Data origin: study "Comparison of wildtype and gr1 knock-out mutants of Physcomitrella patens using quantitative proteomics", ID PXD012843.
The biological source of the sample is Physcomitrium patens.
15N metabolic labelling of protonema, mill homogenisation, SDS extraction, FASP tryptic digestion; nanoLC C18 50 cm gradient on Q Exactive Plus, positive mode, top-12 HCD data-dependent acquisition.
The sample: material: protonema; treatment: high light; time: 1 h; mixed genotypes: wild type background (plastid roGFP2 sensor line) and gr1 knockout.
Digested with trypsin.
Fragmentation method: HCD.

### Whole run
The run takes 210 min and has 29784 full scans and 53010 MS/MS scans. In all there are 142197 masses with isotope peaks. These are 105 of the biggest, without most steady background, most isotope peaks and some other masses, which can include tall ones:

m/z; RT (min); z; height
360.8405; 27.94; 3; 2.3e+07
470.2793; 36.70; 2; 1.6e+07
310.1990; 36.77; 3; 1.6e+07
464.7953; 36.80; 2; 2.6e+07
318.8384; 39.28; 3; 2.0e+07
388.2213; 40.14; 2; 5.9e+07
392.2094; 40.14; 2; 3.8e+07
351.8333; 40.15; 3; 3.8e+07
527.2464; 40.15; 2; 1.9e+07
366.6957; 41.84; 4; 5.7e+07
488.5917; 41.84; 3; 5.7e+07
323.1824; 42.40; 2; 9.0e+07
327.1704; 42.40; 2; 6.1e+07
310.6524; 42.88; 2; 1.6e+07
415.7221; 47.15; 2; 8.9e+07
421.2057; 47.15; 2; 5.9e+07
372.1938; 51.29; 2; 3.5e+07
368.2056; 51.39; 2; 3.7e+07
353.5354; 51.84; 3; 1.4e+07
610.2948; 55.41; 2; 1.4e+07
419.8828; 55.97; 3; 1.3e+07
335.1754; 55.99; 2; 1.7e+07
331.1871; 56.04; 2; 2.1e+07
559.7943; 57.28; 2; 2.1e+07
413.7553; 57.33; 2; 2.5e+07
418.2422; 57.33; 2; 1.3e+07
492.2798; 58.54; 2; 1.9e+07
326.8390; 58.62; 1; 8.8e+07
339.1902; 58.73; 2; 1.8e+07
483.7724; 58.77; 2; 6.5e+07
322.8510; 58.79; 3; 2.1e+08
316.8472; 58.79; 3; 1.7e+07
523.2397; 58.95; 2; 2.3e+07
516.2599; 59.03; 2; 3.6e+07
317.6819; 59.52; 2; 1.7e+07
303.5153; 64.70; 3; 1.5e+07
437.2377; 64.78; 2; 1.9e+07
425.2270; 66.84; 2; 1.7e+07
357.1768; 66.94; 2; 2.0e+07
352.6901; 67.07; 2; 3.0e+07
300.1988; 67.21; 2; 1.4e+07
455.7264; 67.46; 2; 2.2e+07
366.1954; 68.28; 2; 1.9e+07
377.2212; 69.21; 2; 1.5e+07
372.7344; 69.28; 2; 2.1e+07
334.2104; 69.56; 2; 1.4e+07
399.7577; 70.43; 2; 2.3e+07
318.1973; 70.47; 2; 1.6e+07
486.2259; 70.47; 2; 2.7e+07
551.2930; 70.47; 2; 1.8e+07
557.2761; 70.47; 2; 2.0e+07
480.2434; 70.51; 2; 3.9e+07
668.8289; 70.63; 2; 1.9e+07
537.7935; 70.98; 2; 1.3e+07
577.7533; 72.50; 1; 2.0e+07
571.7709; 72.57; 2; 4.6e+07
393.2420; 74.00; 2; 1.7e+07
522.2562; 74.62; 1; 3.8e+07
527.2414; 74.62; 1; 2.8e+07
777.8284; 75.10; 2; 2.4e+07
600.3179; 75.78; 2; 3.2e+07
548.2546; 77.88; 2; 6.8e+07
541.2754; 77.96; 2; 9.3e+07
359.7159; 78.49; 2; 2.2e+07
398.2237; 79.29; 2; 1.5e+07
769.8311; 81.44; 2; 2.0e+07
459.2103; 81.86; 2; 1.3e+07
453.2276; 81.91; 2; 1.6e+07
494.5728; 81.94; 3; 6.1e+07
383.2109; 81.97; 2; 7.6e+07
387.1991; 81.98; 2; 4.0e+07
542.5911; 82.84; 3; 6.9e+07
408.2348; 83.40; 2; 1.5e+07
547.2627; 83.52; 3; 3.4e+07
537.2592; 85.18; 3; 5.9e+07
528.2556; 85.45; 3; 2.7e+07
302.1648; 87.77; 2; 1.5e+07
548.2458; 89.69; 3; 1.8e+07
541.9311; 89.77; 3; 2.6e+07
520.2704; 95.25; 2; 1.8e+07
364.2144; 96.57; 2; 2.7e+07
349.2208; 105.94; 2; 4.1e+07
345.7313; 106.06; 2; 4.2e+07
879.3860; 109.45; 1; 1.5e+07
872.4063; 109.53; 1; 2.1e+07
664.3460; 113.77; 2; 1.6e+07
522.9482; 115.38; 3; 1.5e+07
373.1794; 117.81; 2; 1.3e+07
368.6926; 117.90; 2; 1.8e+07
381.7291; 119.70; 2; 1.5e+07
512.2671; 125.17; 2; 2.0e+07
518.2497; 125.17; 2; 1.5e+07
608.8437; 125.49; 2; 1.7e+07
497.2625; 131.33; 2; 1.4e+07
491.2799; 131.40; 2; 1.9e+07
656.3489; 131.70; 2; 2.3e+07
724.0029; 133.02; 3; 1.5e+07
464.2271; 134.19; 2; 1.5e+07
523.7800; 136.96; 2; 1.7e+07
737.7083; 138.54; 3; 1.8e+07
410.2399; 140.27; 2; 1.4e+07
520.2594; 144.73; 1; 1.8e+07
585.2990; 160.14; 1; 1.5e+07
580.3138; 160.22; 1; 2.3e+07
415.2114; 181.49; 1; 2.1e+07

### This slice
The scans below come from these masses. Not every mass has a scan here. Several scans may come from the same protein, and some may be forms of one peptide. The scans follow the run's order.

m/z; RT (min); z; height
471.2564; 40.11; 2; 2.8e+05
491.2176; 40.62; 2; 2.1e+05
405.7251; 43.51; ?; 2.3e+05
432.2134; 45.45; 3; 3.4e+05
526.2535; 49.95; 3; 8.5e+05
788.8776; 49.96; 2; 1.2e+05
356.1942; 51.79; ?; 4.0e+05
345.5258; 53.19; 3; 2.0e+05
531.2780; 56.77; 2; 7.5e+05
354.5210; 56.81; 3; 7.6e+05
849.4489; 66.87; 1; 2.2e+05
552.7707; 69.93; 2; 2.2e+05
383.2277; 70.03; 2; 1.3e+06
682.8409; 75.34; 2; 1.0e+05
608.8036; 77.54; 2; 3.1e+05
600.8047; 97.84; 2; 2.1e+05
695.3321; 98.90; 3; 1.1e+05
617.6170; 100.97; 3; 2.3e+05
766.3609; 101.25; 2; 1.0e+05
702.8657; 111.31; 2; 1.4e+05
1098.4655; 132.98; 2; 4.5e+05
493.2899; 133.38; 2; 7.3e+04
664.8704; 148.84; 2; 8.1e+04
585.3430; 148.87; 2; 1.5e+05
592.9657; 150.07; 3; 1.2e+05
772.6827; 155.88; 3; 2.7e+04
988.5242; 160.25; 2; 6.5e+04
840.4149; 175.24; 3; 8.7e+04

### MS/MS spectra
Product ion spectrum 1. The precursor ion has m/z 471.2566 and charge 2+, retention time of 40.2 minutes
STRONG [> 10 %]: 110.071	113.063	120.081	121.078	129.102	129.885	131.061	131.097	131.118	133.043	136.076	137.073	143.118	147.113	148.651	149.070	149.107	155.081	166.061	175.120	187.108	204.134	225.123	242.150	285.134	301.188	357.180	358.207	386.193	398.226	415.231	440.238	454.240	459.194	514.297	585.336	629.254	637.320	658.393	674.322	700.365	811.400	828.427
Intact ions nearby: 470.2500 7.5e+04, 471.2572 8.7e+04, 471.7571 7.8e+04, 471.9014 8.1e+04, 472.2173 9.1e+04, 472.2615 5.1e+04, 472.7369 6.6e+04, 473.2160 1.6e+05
Matches:
  LQDAVGPNK, 0.99
Fragment matches:
m/z 129.102: y1-18
m/z 147.113: y1
m/z 225.123: b2-17
m/z 242.150: b2
m/z 357.180: b3
m/z 358.207: y3
m/z 415.231: y4
m/z 514.297: y5
m/z 585.336: y6
m/z 700.365: y7
m/z 811.400: y8-17
m/z 828.427: y8

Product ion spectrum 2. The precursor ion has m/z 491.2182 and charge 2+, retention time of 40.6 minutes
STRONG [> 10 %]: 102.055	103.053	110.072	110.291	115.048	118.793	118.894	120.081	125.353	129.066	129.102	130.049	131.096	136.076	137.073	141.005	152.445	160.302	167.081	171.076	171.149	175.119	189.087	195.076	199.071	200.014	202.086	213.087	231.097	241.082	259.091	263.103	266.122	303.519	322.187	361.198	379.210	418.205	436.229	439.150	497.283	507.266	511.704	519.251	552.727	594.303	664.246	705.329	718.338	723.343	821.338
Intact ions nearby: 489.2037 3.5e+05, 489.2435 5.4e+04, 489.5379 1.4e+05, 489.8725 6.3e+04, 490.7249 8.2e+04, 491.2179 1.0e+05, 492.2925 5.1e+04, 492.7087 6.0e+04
Matches:
  EEESANFR, 0.99
Fragment matches:
m/z 102.055: a1
m/z 120.081: imm. F
m/z 175.119: y1
m/z 231.097: a2
m/z 241.082: b2-18
m/z 259.091: b2
m/z 322.187: y2
m/z 436.229: y3
m/z 507.266: y4
m/z 594.303: y5
m/z 705.329: y6-18
m/z 723.343: y6

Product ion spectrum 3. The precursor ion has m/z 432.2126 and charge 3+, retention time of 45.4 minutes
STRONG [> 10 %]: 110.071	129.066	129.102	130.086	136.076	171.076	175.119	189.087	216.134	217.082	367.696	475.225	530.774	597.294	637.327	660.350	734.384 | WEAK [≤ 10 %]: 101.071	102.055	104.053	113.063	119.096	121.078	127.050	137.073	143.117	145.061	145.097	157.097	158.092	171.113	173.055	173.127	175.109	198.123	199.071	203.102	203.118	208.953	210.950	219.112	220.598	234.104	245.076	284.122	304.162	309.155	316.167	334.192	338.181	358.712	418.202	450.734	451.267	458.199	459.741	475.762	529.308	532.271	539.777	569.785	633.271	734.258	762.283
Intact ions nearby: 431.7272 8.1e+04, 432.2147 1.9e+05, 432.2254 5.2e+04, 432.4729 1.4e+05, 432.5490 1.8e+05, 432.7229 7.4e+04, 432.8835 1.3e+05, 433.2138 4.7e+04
Matches:
  TDESKPGEIYR, 0.99
Fragment matches:
m/z 102.055: imm. E
m/z 136.076: imm. Y
m/z 158.092: y1-17
m/z 175.119: y1
m/z 189.087: a2
m/z 199.071: b2-18
m/z 217.082: b2
m/z 284.122: internal PGE
m/z 338.181: y2
m/z 367.696: y6^2+
m/z 451.267: y3
m/z 530.774: y9-18^2+
m/z 539.777: y9^2+
m/z 597.294: y10^2+
m/z 637.327: y5
m/z 734.384: y6

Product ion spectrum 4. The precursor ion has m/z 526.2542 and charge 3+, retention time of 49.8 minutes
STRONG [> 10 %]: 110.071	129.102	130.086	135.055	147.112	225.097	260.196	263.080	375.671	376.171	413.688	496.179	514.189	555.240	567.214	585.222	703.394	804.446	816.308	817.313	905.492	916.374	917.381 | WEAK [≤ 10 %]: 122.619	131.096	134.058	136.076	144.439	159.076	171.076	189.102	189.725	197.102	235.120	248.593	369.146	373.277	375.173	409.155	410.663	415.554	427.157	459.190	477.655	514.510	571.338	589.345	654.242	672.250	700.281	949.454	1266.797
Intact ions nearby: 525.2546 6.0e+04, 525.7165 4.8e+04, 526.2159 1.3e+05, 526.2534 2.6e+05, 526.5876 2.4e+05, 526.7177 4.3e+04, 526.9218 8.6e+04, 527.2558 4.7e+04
Matches:
  HSSDSASTTNESILK, 0.99
Fragment matches:
m/z 110.071: imm. H
m/z 129.102: y1-18
m/z 130.086: y1-17
m/z 147.112: y1
m/z 197.102: a2
m/z 225.097: b2
m/z 248.593: b5-18^2+
m/z 260.196: y2
m/z 373.277: y3
m/z 427.157: b4
m/z 496.179: b5-18
m/z 514.189: b5
m/z 567.214: b6-18
m/z 571.338: y5-18
m/z 585.222: b6
m/z 589.345: y5
m/z 654.242: b7-18
m/z 672.250: b7
m/z 703.394: y6
m/z 804.446: y7
m/z 905.492: y8

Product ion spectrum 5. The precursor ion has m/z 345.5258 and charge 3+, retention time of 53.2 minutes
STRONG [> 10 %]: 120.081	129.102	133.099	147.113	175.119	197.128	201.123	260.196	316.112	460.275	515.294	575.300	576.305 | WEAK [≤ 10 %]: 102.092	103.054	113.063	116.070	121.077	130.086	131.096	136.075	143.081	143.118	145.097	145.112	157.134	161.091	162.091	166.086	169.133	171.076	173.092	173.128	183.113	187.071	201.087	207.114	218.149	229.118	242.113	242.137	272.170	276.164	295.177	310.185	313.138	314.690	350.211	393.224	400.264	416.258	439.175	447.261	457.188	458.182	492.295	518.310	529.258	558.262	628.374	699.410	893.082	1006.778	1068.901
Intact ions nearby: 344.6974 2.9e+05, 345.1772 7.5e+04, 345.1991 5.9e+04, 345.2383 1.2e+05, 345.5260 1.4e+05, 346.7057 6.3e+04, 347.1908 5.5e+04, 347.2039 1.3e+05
Matches:
  FSTAIDKPR, 0.95
Fragment matches:
m/z 120.081: imm. F
m/z 175.119: y1
m/z 207.114: a2
m/z 272.170: y2
m/z 314.690: y5^2+
m/z 350.211: y6^2+
m/z 400.264: y3
m/z 515.294: y4
m/z 628.374: y5
m/z 699.410: y6

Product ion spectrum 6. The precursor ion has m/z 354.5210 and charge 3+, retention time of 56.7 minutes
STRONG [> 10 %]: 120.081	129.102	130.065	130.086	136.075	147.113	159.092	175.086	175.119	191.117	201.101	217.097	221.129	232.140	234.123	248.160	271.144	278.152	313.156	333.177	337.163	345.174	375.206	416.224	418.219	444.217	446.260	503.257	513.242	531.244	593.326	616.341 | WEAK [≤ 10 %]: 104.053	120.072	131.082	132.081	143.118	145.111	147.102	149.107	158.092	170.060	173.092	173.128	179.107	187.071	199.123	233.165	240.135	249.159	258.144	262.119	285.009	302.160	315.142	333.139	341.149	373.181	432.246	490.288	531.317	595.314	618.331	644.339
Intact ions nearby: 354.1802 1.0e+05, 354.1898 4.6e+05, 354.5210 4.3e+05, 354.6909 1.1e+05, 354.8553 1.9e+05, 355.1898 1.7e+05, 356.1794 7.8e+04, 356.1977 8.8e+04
Matches:
  RESASLWGR, 0.99
Fragment matches:
m/z 158.092: y1-17
m/z 159.092: imm. W
m/z 175.119: y1
m/z 201.101: y3-17^2+
m/z 232.140: y2
m/z 373.181: b3
m/z 416.224: a4
m/z 418.219: y3
m/z 444.217: b4
m/z 503.257: a5
m/z 513.242: b5-18
m/z 531.244: b5
m/z 616.341: a6
m/z 618.331: y5
m/z 644.339: b6

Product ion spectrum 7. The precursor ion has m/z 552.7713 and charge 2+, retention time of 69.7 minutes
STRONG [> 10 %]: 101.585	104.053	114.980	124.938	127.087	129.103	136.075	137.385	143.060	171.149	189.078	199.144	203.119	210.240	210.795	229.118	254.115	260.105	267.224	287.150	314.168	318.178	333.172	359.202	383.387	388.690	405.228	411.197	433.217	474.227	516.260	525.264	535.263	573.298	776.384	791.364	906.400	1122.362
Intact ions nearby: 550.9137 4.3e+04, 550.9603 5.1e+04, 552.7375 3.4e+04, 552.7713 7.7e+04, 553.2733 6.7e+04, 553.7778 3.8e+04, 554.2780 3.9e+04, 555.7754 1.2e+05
Matches:
  VVDSMVDSPR, 0.99
Fragment matches:
m/z 104.053: imm. M
m/z 171.149: a2
m/z 199.144: b2
m/z 287.150: y5^2+
m/z 314.168: b3
m/z 359.202: y3
m/z 474.227: y4
m/z 573.298: y5
m/z 791.364: y7
m/z 906.400: y8

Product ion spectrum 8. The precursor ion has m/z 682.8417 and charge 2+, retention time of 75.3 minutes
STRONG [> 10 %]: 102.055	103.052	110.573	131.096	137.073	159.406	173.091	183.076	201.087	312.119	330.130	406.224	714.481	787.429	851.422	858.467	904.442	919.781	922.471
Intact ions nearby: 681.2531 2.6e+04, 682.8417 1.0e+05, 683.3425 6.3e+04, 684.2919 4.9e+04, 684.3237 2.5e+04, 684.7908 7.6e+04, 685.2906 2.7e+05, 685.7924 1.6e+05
Matches:
  EAELAGQM[Oxidation]IGTTK, 0.90
Fragment matches:
m/z 102.055: a1
m/z 173.091: a2
m/z 183.076: b2-18
m/z 201.087: b2
m/z 312.119: b3-18
m/z 330.130: b3
m/z 406.224: y4
m/z 787.429: y8-64
m/z 851.422: y8
m/z 858.467: y9-64
m/z 904.442: y9-18
m/z 922.471: y9

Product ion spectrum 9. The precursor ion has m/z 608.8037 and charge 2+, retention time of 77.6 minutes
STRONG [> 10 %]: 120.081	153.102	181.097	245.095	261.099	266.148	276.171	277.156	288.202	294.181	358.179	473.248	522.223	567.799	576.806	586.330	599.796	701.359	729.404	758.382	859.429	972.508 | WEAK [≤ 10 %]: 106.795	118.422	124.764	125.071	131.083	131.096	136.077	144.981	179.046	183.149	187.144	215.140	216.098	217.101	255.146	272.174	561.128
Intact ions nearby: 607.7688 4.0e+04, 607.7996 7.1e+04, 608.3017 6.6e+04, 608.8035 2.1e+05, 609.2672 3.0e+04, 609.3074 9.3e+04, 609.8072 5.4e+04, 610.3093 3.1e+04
Matches:
  M[Oxidation]PITGDLSNPR, 0.99
Fragment matches:
m/z 181.097: b2-64
m/z 187.144: internal IT-28
m/z 215.140: internal IT
m/z 217.101: a2
m/z 245.095: b2
m/z 255.146: y2-17
m/z 272.174: y2
m/z 294.181: b3-64
m/z 358.179: b3
m/z 473.248: y4
m/z 576.806: parent-64^2+
m/z 586.330: y5
m/z 599.796: parent-18^2+
m/z 701.359: y6
m/z 758.382: y7
m/z 859.429: y8
m/z 972.508: y9

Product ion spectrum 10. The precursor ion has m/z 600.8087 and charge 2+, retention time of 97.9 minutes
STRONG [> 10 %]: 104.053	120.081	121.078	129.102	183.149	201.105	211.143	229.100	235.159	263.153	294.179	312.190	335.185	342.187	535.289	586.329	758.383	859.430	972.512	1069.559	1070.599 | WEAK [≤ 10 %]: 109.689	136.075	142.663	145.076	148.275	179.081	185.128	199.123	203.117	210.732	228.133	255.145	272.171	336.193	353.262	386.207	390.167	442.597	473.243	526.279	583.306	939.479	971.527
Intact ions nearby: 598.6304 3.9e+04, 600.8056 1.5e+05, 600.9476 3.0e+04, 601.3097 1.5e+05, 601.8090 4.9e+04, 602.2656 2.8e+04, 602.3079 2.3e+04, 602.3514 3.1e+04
Relative to scan 9, this peptide measures about 15.99 Da lighter. Recurring here: scan 9's y2, y4, y5, y7, y8 and y9. Shifted by that mass: scan 9's b2 to 229.100, b3 to 342.187.
Matches:
  MPITGDLSNPR, 0.99
Fragment matches:
m/z 104.053: imm. M
m/z 183.149: internal PI-28
m/z 201.105: a2
m/z 211.143: internal PI
m/z 229.100: b2
m/z 255.145: y2-17
m/z 272.171: y2
m/z 294.179: internal PIT-18
m/z 312.190: internal PIT
m/z 342.187: b3
m/z 386.207: y3
m/z 473.243: y4
m/z 526.279: y10-18^2+
m/z 535.289: y10^2+
m/z 586.329: y5
m/z 758.383: y7
m/z 859.430: y8
m/z 972.512: y9
m/z 1069.559: y10

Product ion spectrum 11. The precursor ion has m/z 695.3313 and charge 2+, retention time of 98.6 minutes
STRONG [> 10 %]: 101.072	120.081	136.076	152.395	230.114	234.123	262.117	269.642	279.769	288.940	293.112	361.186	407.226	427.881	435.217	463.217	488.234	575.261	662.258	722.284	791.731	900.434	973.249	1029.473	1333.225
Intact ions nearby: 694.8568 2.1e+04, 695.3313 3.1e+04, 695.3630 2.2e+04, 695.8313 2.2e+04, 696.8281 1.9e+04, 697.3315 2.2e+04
Matches:
  NFVEPEVSPEDK, 0.90
Fragment matches:
m/z 120.081: imm. F
m/z 234.123: a2
m/z 262.117: b2
m/z 361.186: b3
m/z 488.234: y4
m/z 575.261: y5
m/z 900.434: y8
m/z 1029.473: y9

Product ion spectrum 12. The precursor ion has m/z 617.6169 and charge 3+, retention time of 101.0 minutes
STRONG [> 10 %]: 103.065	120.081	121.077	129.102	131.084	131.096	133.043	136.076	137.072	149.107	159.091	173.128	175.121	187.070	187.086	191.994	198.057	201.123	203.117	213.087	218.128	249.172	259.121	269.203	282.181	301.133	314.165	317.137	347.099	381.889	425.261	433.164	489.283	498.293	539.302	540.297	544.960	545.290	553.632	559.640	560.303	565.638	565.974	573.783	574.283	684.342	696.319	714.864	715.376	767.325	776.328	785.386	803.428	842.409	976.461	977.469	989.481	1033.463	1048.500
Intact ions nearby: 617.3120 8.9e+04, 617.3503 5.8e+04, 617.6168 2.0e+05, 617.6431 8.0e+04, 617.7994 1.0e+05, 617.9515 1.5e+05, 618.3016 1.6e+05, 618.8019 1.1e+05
Matches:
  LSVC[Carbamidomethyl]GEESFGTGSDHIR, 0.99
Fragment matches:
m/z 120.081: imm. F
m/z 133.043: imm. C(cam)
m/z 173.128: a2
m/z 175.121: y1
m/z 201.123: b2
m/z 282.181: b3-18
m/z 314.165: y5^2+
m/z 347.099: internal C[Carbamidomethyl]GE
m/z 425.261: y3
m/z 540.297: y4
m/z 684.342: y6
m/z 696.319: y13^2+
m/z 767.325: y14-18^2+
m/z 776.328: y14^2+
m/z 785.386: y7
m/z 842.409: y8
m/z 989.481: y9

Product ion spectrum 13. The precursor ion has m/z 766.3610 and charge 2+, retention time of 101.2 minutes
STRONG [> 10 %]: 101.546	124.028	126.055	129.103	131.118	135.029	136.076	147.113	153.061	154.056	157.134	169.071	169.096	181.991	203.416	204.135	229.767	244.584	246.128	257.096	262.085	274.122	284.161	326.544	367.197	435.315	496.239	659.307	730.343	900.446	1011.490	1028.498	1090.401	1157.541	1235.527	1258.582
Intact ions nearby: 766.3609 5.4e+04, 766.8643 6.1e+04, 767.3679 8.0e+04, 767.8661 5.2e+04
Matches:
  LC[Carbamidomethyl]TEQGIAYEYGK, 0.99
Fragment matches:
m/z 129.103: y1-18
m/z 136.076: imm. Y
m/z 147.113: y1
m/z 204.135: y2
m/z 246.128: a2
m/z 262.085: internal C[Carbamidomethyl]T
m/z 274.122: b2
m/z 367.197: y3
m/z 496.239: y4
m/z 659.307: y5
m/z 730.343: y6
m/z 900.446: y8
m/z 1011.490: y9-17
m/z 1028.498: y9
m/z 1157.541: y10
m/z 1258.582: y11

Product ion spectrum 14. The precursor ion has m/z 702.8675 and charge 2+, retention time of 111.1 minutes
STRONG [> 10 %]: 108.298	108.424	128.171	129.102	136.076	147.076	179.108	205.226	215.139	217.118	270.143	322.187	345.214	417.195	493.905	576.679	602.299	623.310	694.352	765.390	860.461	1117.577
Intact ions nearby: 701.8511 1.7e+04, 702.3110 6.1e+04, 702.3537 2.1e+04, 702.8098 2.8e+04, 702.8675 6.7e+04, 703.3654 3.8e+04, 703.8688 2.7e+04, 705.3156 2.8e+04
Matches:
  SSIEQDISTVKPT, 0.90
Fragment matches:
m/z 147.076: a2
m/z 217.118: y2
m/z 270.143: b3-18
m/z 345.214: y3
m/z 417.195: b4
m/z 694.352: parent-17^2+
m/z 860.461: y8
m/z 1117.577: y10

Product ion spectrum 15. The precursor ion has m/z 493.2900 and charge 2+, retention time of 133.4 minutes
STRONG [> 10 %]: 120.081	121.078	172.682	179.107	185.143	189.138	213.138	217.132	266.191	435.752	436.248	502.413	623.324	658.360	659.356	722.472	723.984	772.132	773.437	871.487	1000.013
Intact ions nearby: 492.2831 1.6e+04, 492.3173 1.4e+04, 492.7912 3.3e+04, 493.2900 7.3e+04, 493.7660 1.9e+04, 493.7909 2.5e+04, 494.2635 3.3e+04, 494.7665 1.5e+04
Matches: not identified

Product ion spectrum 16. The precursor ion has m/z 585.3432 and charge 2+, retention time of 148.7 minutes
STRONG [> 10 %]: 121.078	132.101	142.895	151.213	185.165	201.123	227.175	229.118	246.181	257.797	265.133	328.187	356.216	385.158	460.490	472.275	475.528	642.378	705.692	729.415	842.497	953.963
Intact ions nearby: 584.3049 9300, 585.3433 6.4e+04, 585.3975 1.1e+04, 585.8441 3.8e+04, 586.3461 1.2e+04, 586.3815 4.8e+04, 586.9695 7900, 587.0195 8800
Matches:
  LDVLSGLPEVK, 0.99
Fragment matches:
m/z 201.123: a2
m/z 229.118: b2
m/z 246.181: y2
m/z 328.187: b3
m/z 472.275: y4
m/z 642.378: y6
m/z 729.415: y7
m/z 842.497: y8

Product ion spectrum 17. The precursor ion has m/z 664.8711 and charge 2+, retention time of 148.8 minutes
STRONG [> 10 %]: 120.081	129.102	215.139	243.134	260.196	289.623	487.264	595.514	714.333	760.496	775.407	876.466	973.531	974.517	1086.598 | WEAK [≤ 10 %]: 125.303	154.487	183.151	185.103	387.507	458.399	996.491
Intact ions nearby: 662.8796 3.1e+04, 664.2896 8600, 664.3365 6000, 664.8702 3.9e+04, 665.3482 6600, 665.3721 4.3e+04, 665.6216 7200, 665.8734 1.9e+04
Matches:
  IELPTLSEADLK, 0.90
Fragment matches:
m/z 129.102: y1-18
m/z 215.139: a2
m/z 243.134: b2
m/z 260.196: y2
m/z 487.264: y9^2+
m/z 775.407: y7
m/z 876.466: y8
m/z 973.531: y9
m/z 1086.598: y10

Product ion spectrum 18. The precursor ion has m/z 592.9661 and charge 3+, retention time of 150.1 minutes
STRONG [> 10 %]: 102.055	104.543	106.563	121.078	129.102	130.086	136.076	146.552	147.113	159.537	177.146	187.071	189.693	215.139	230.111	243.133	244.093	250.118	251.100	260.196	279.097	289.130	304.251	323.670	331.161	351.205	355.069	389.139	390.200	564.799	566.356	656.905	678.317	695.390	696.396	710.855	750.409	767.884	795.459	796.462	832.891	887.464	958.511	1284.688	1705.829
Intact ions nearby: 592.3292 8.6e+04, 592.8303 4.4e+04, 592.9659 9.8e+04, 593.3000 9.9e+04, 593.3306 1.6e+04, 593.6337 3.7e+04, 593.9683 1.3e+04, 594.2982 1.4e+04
Matches:
  IENYEGLAHFDDILK, 0.99
Fragment matches:
m/z 102.055: imm. E
m/z 129.102: y1-18
m/z 130.086: y1-17
m/z 136.076: imm. Y
m/z 147.113: y1
m/z 187.071: internal EG
m/z 215.139: a2
m/z 243.133: b2
m/z 244.093: internal EN
m/z 260.196: y2
m/z 564.799: y10^2+
m/z 710.855: y12^2+
m/z 750.409: y6
m/z 767.884: y13^2+
m/z 887.464: y7
m/z 958.511: y8

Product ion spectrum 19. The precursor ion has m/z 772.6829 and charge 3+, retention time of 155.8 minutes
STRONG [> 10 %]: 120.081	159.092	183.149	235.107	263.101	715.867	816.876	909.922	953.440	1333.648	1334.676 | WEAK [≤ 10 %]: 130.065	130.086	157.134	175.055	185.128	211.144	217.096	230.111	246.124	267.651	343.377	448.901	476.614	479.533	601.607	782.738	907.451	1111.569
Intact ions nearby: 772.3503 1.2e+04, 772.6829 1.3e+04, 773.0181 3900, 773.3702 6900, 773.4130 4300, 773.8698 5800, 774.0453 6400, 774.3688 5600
Matches:
  FDFSWGDDAYHQETLENLK isolated at M+1, 0.90
Fragment matches:
m/z 120.081: imm. F
m/z 130.086: y1-17
m/z 159.092: imm. W
m/z 235.107: a2
m/z 263.101: b2
m/z 816.876: y14^2+
m/z 909.922: y15^2+
m/z 953.440: y16^2+
m/z 1111.569: y9

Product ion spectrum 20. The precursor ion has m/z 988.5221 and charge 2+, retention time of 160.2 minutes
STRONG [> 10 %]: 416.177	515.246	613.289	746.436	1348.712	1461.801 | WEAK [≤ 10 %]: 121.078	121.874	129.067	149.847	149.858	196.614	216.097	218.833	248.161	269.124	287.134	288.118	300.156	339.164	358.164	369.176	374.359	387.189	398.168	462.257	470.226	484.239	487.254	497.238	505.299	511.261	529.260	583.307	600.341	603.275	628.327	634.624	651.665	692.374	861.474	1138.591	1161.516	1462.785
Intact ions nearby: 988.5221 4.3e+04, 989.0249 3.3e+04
Matches:
  GASAEVLPLNYDGLASAVTK, 0.99
Fragment matches:
m/z 129.067: b2
m/z 216.097: b3
m/z 248.161: y2
m/z 269.124: b4-18
m/z 287.134: b4
m/z 288.118: internal SAE
m/z 300.156: internal AEV
m/z 387.189: internal SAEV
m/z 398.168: b5-18
m/z 416.177: b5
m/z 487.254: a6
m/z 497.238: b6-18
m/z 505.299: y5
m/z 515.246: b6
m/z 603.275: internal PLNYD
m/z 628.327: b7
m/z 746.436: y8
m/z 861.474: y9
m/z 1138.591: y11
m/z 1348.712: y13
m/z 1461.801: y14

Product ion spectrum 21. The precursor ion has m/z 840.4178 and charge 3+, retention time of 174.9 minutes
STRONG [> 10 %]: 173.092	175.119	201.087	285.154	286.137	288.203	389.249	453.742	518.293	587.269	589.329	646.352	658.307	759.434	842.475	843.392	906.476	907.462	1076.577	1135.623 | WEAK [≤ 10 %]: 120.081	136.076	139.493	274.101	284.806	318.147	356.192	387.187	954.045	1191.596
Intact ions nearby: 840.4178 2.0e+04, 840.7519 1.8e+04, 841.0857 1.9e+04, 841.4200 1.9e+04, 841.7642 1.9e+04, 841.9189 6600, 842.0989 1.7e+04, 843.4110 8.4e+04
Matches:
  AEATDVANAVLDGTDGIM[Oxidation]LGAETLR, 0.99
Fragment matches:
m/z 173.092: a2
m/z 175.119: y1
m/z 201.087: b2
m/z 274.101: internal DGT
m/z 285.154: internal VAN
m/z 288.203: y2
m/z 318.147: internal GIM[Oxidation]
m/z 356.192: internal VANA
m/z 387.187: internal ATDV
m/z 389.249: y3
m/z 453.742: y8^2+
m/z 518.293: y4
m/z 587.269: b6
m/z 589.329: y5
m/z 646.352: y6
m/z 658.307: b7
m/z 759.434: y7
m/z 842.475: y8-64
m/z 843.392: b9
m/z 906.476: y8
m/z 1076.577: y10
m/z 1191.596: y11

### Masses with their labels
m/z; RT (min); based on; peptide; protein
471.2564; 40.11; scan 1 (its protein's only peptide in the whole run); LQDAVGPNK; Glycosyl transferase family 3 N-terminal domain-containing protein (A0A2K1JZQ3) (rests on one peptide)
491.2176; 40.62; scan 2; EEESANFR; RmlD-like substrate binding domain-containing protein (A9TSL2)
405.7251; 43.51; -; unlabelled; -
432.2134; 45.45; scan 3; TDESKPGEIYR; ALase2
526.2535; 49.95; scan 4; HSSDSASTTNESILK; Pyruvate kinase (A9T5Z0)
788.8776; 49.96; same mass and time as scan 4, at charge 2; HSSDSASTTNESILK; Pyruvate kinase (A9T5Z0)
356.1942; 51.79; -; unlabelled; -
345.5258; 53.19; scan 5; FSTAIDKPR; Importin N-terminal domain-containing protein (A0A2K1KWY3)
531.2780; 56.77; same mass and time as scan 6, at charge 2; RESASLWGR; psbA
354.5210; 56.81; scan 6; RESASLWGR; psbA
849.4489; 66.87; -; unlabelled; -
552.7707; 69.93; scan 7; VVDSMVDSPR; Pyruvate kinase (A9T5Z0)
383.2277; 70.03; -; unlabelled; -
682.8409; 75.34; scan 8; EAELAGQM[Oxidation]IGTTK; PURA1 (or a close relative)
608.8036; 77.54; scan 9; M[Oxidation]PITGDLSNPR; RmlD-like substrate binding domain-containing protein (A9TSL2)
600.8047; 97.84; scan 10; MPITGDLSNPR; RmlD-like substrate binding domain-containing protein (A9TSL2)
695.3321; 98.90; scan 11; NFVEPEVSPEDK; Importin N-terminal domain-containing protein (A0A2K1KWY3)
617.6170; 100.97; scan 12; LSVC[Carbamidomethyl]GEESFGTGSDHIR; phosphoglucomutase (alpha-D-glucose-1,6-bisphosphate-dependent) (A0A2K1K231)
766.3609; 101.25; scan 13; LC[Carbamidomethyl]TEQGIAYEYGK; RmlD-like substrate binding domain-containing protein (A9TSL2)
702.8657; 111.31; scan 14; SSIEQDISTVKPT; RmlD-like substrate binding domain-containing protein (A9TSL2)
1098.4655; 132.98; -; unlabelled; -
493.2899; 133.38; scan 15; unlabelled; -
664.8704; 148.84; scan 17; IELPTLSEADLK; a variant or close relative of Pyruvate kinase (A9T5Z0)
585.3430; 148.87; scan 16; LDVLSGLPEVK; PURA1 (or a close relative)
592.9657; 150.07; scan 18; IENYEGLAHFDDILK; Pyruvate kinase (A9T5Z0)
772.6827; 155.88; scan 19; FDFSWGDDAYHQETLENLK isolated at M+1; Pyruvate kinase (A9T5Z0)
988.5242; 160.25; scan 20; GASAEVLPLNYDGLASAVTK; a variant or close relative of Pyruvate kinase (A9T5Z0)
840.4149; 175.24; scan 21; AEATDVANAVLDGTDGIM[Oxidation]LGAETLR; Pyruvate kinase (A9T5Z0)

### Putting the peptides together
- Scans 2, 9, 10, 13 and 14: 4 peptides of RmlD-like substrate binding domain-containing protein (LOC112283743, A9TSL2). These scans cover residues 31-43, 50-62, 133-140 and 168-178 of its 300 residues.
- Scans 4, 7, 17, 18, 19, 20 and 21: 7 peptides of Pyruvate kinase (LOC112296103, A9T5Z0) or of its close relatives.
- Scans 5 and 11: 2 peptides of Importin N-terminal domain-containing protein (LOC112280366, A0A2K1KWY3). These scans cover residues 85-96 and 506-514 of its 1048 residues.
- Scans 8 and 16: 2 peptides of Adenylosuccinate synthetase 1, chloroplastic (PURA1, A9SCV9). These scans cover residues 207-219 and 420-430 of its 514 residues. Each could also come from a close relative.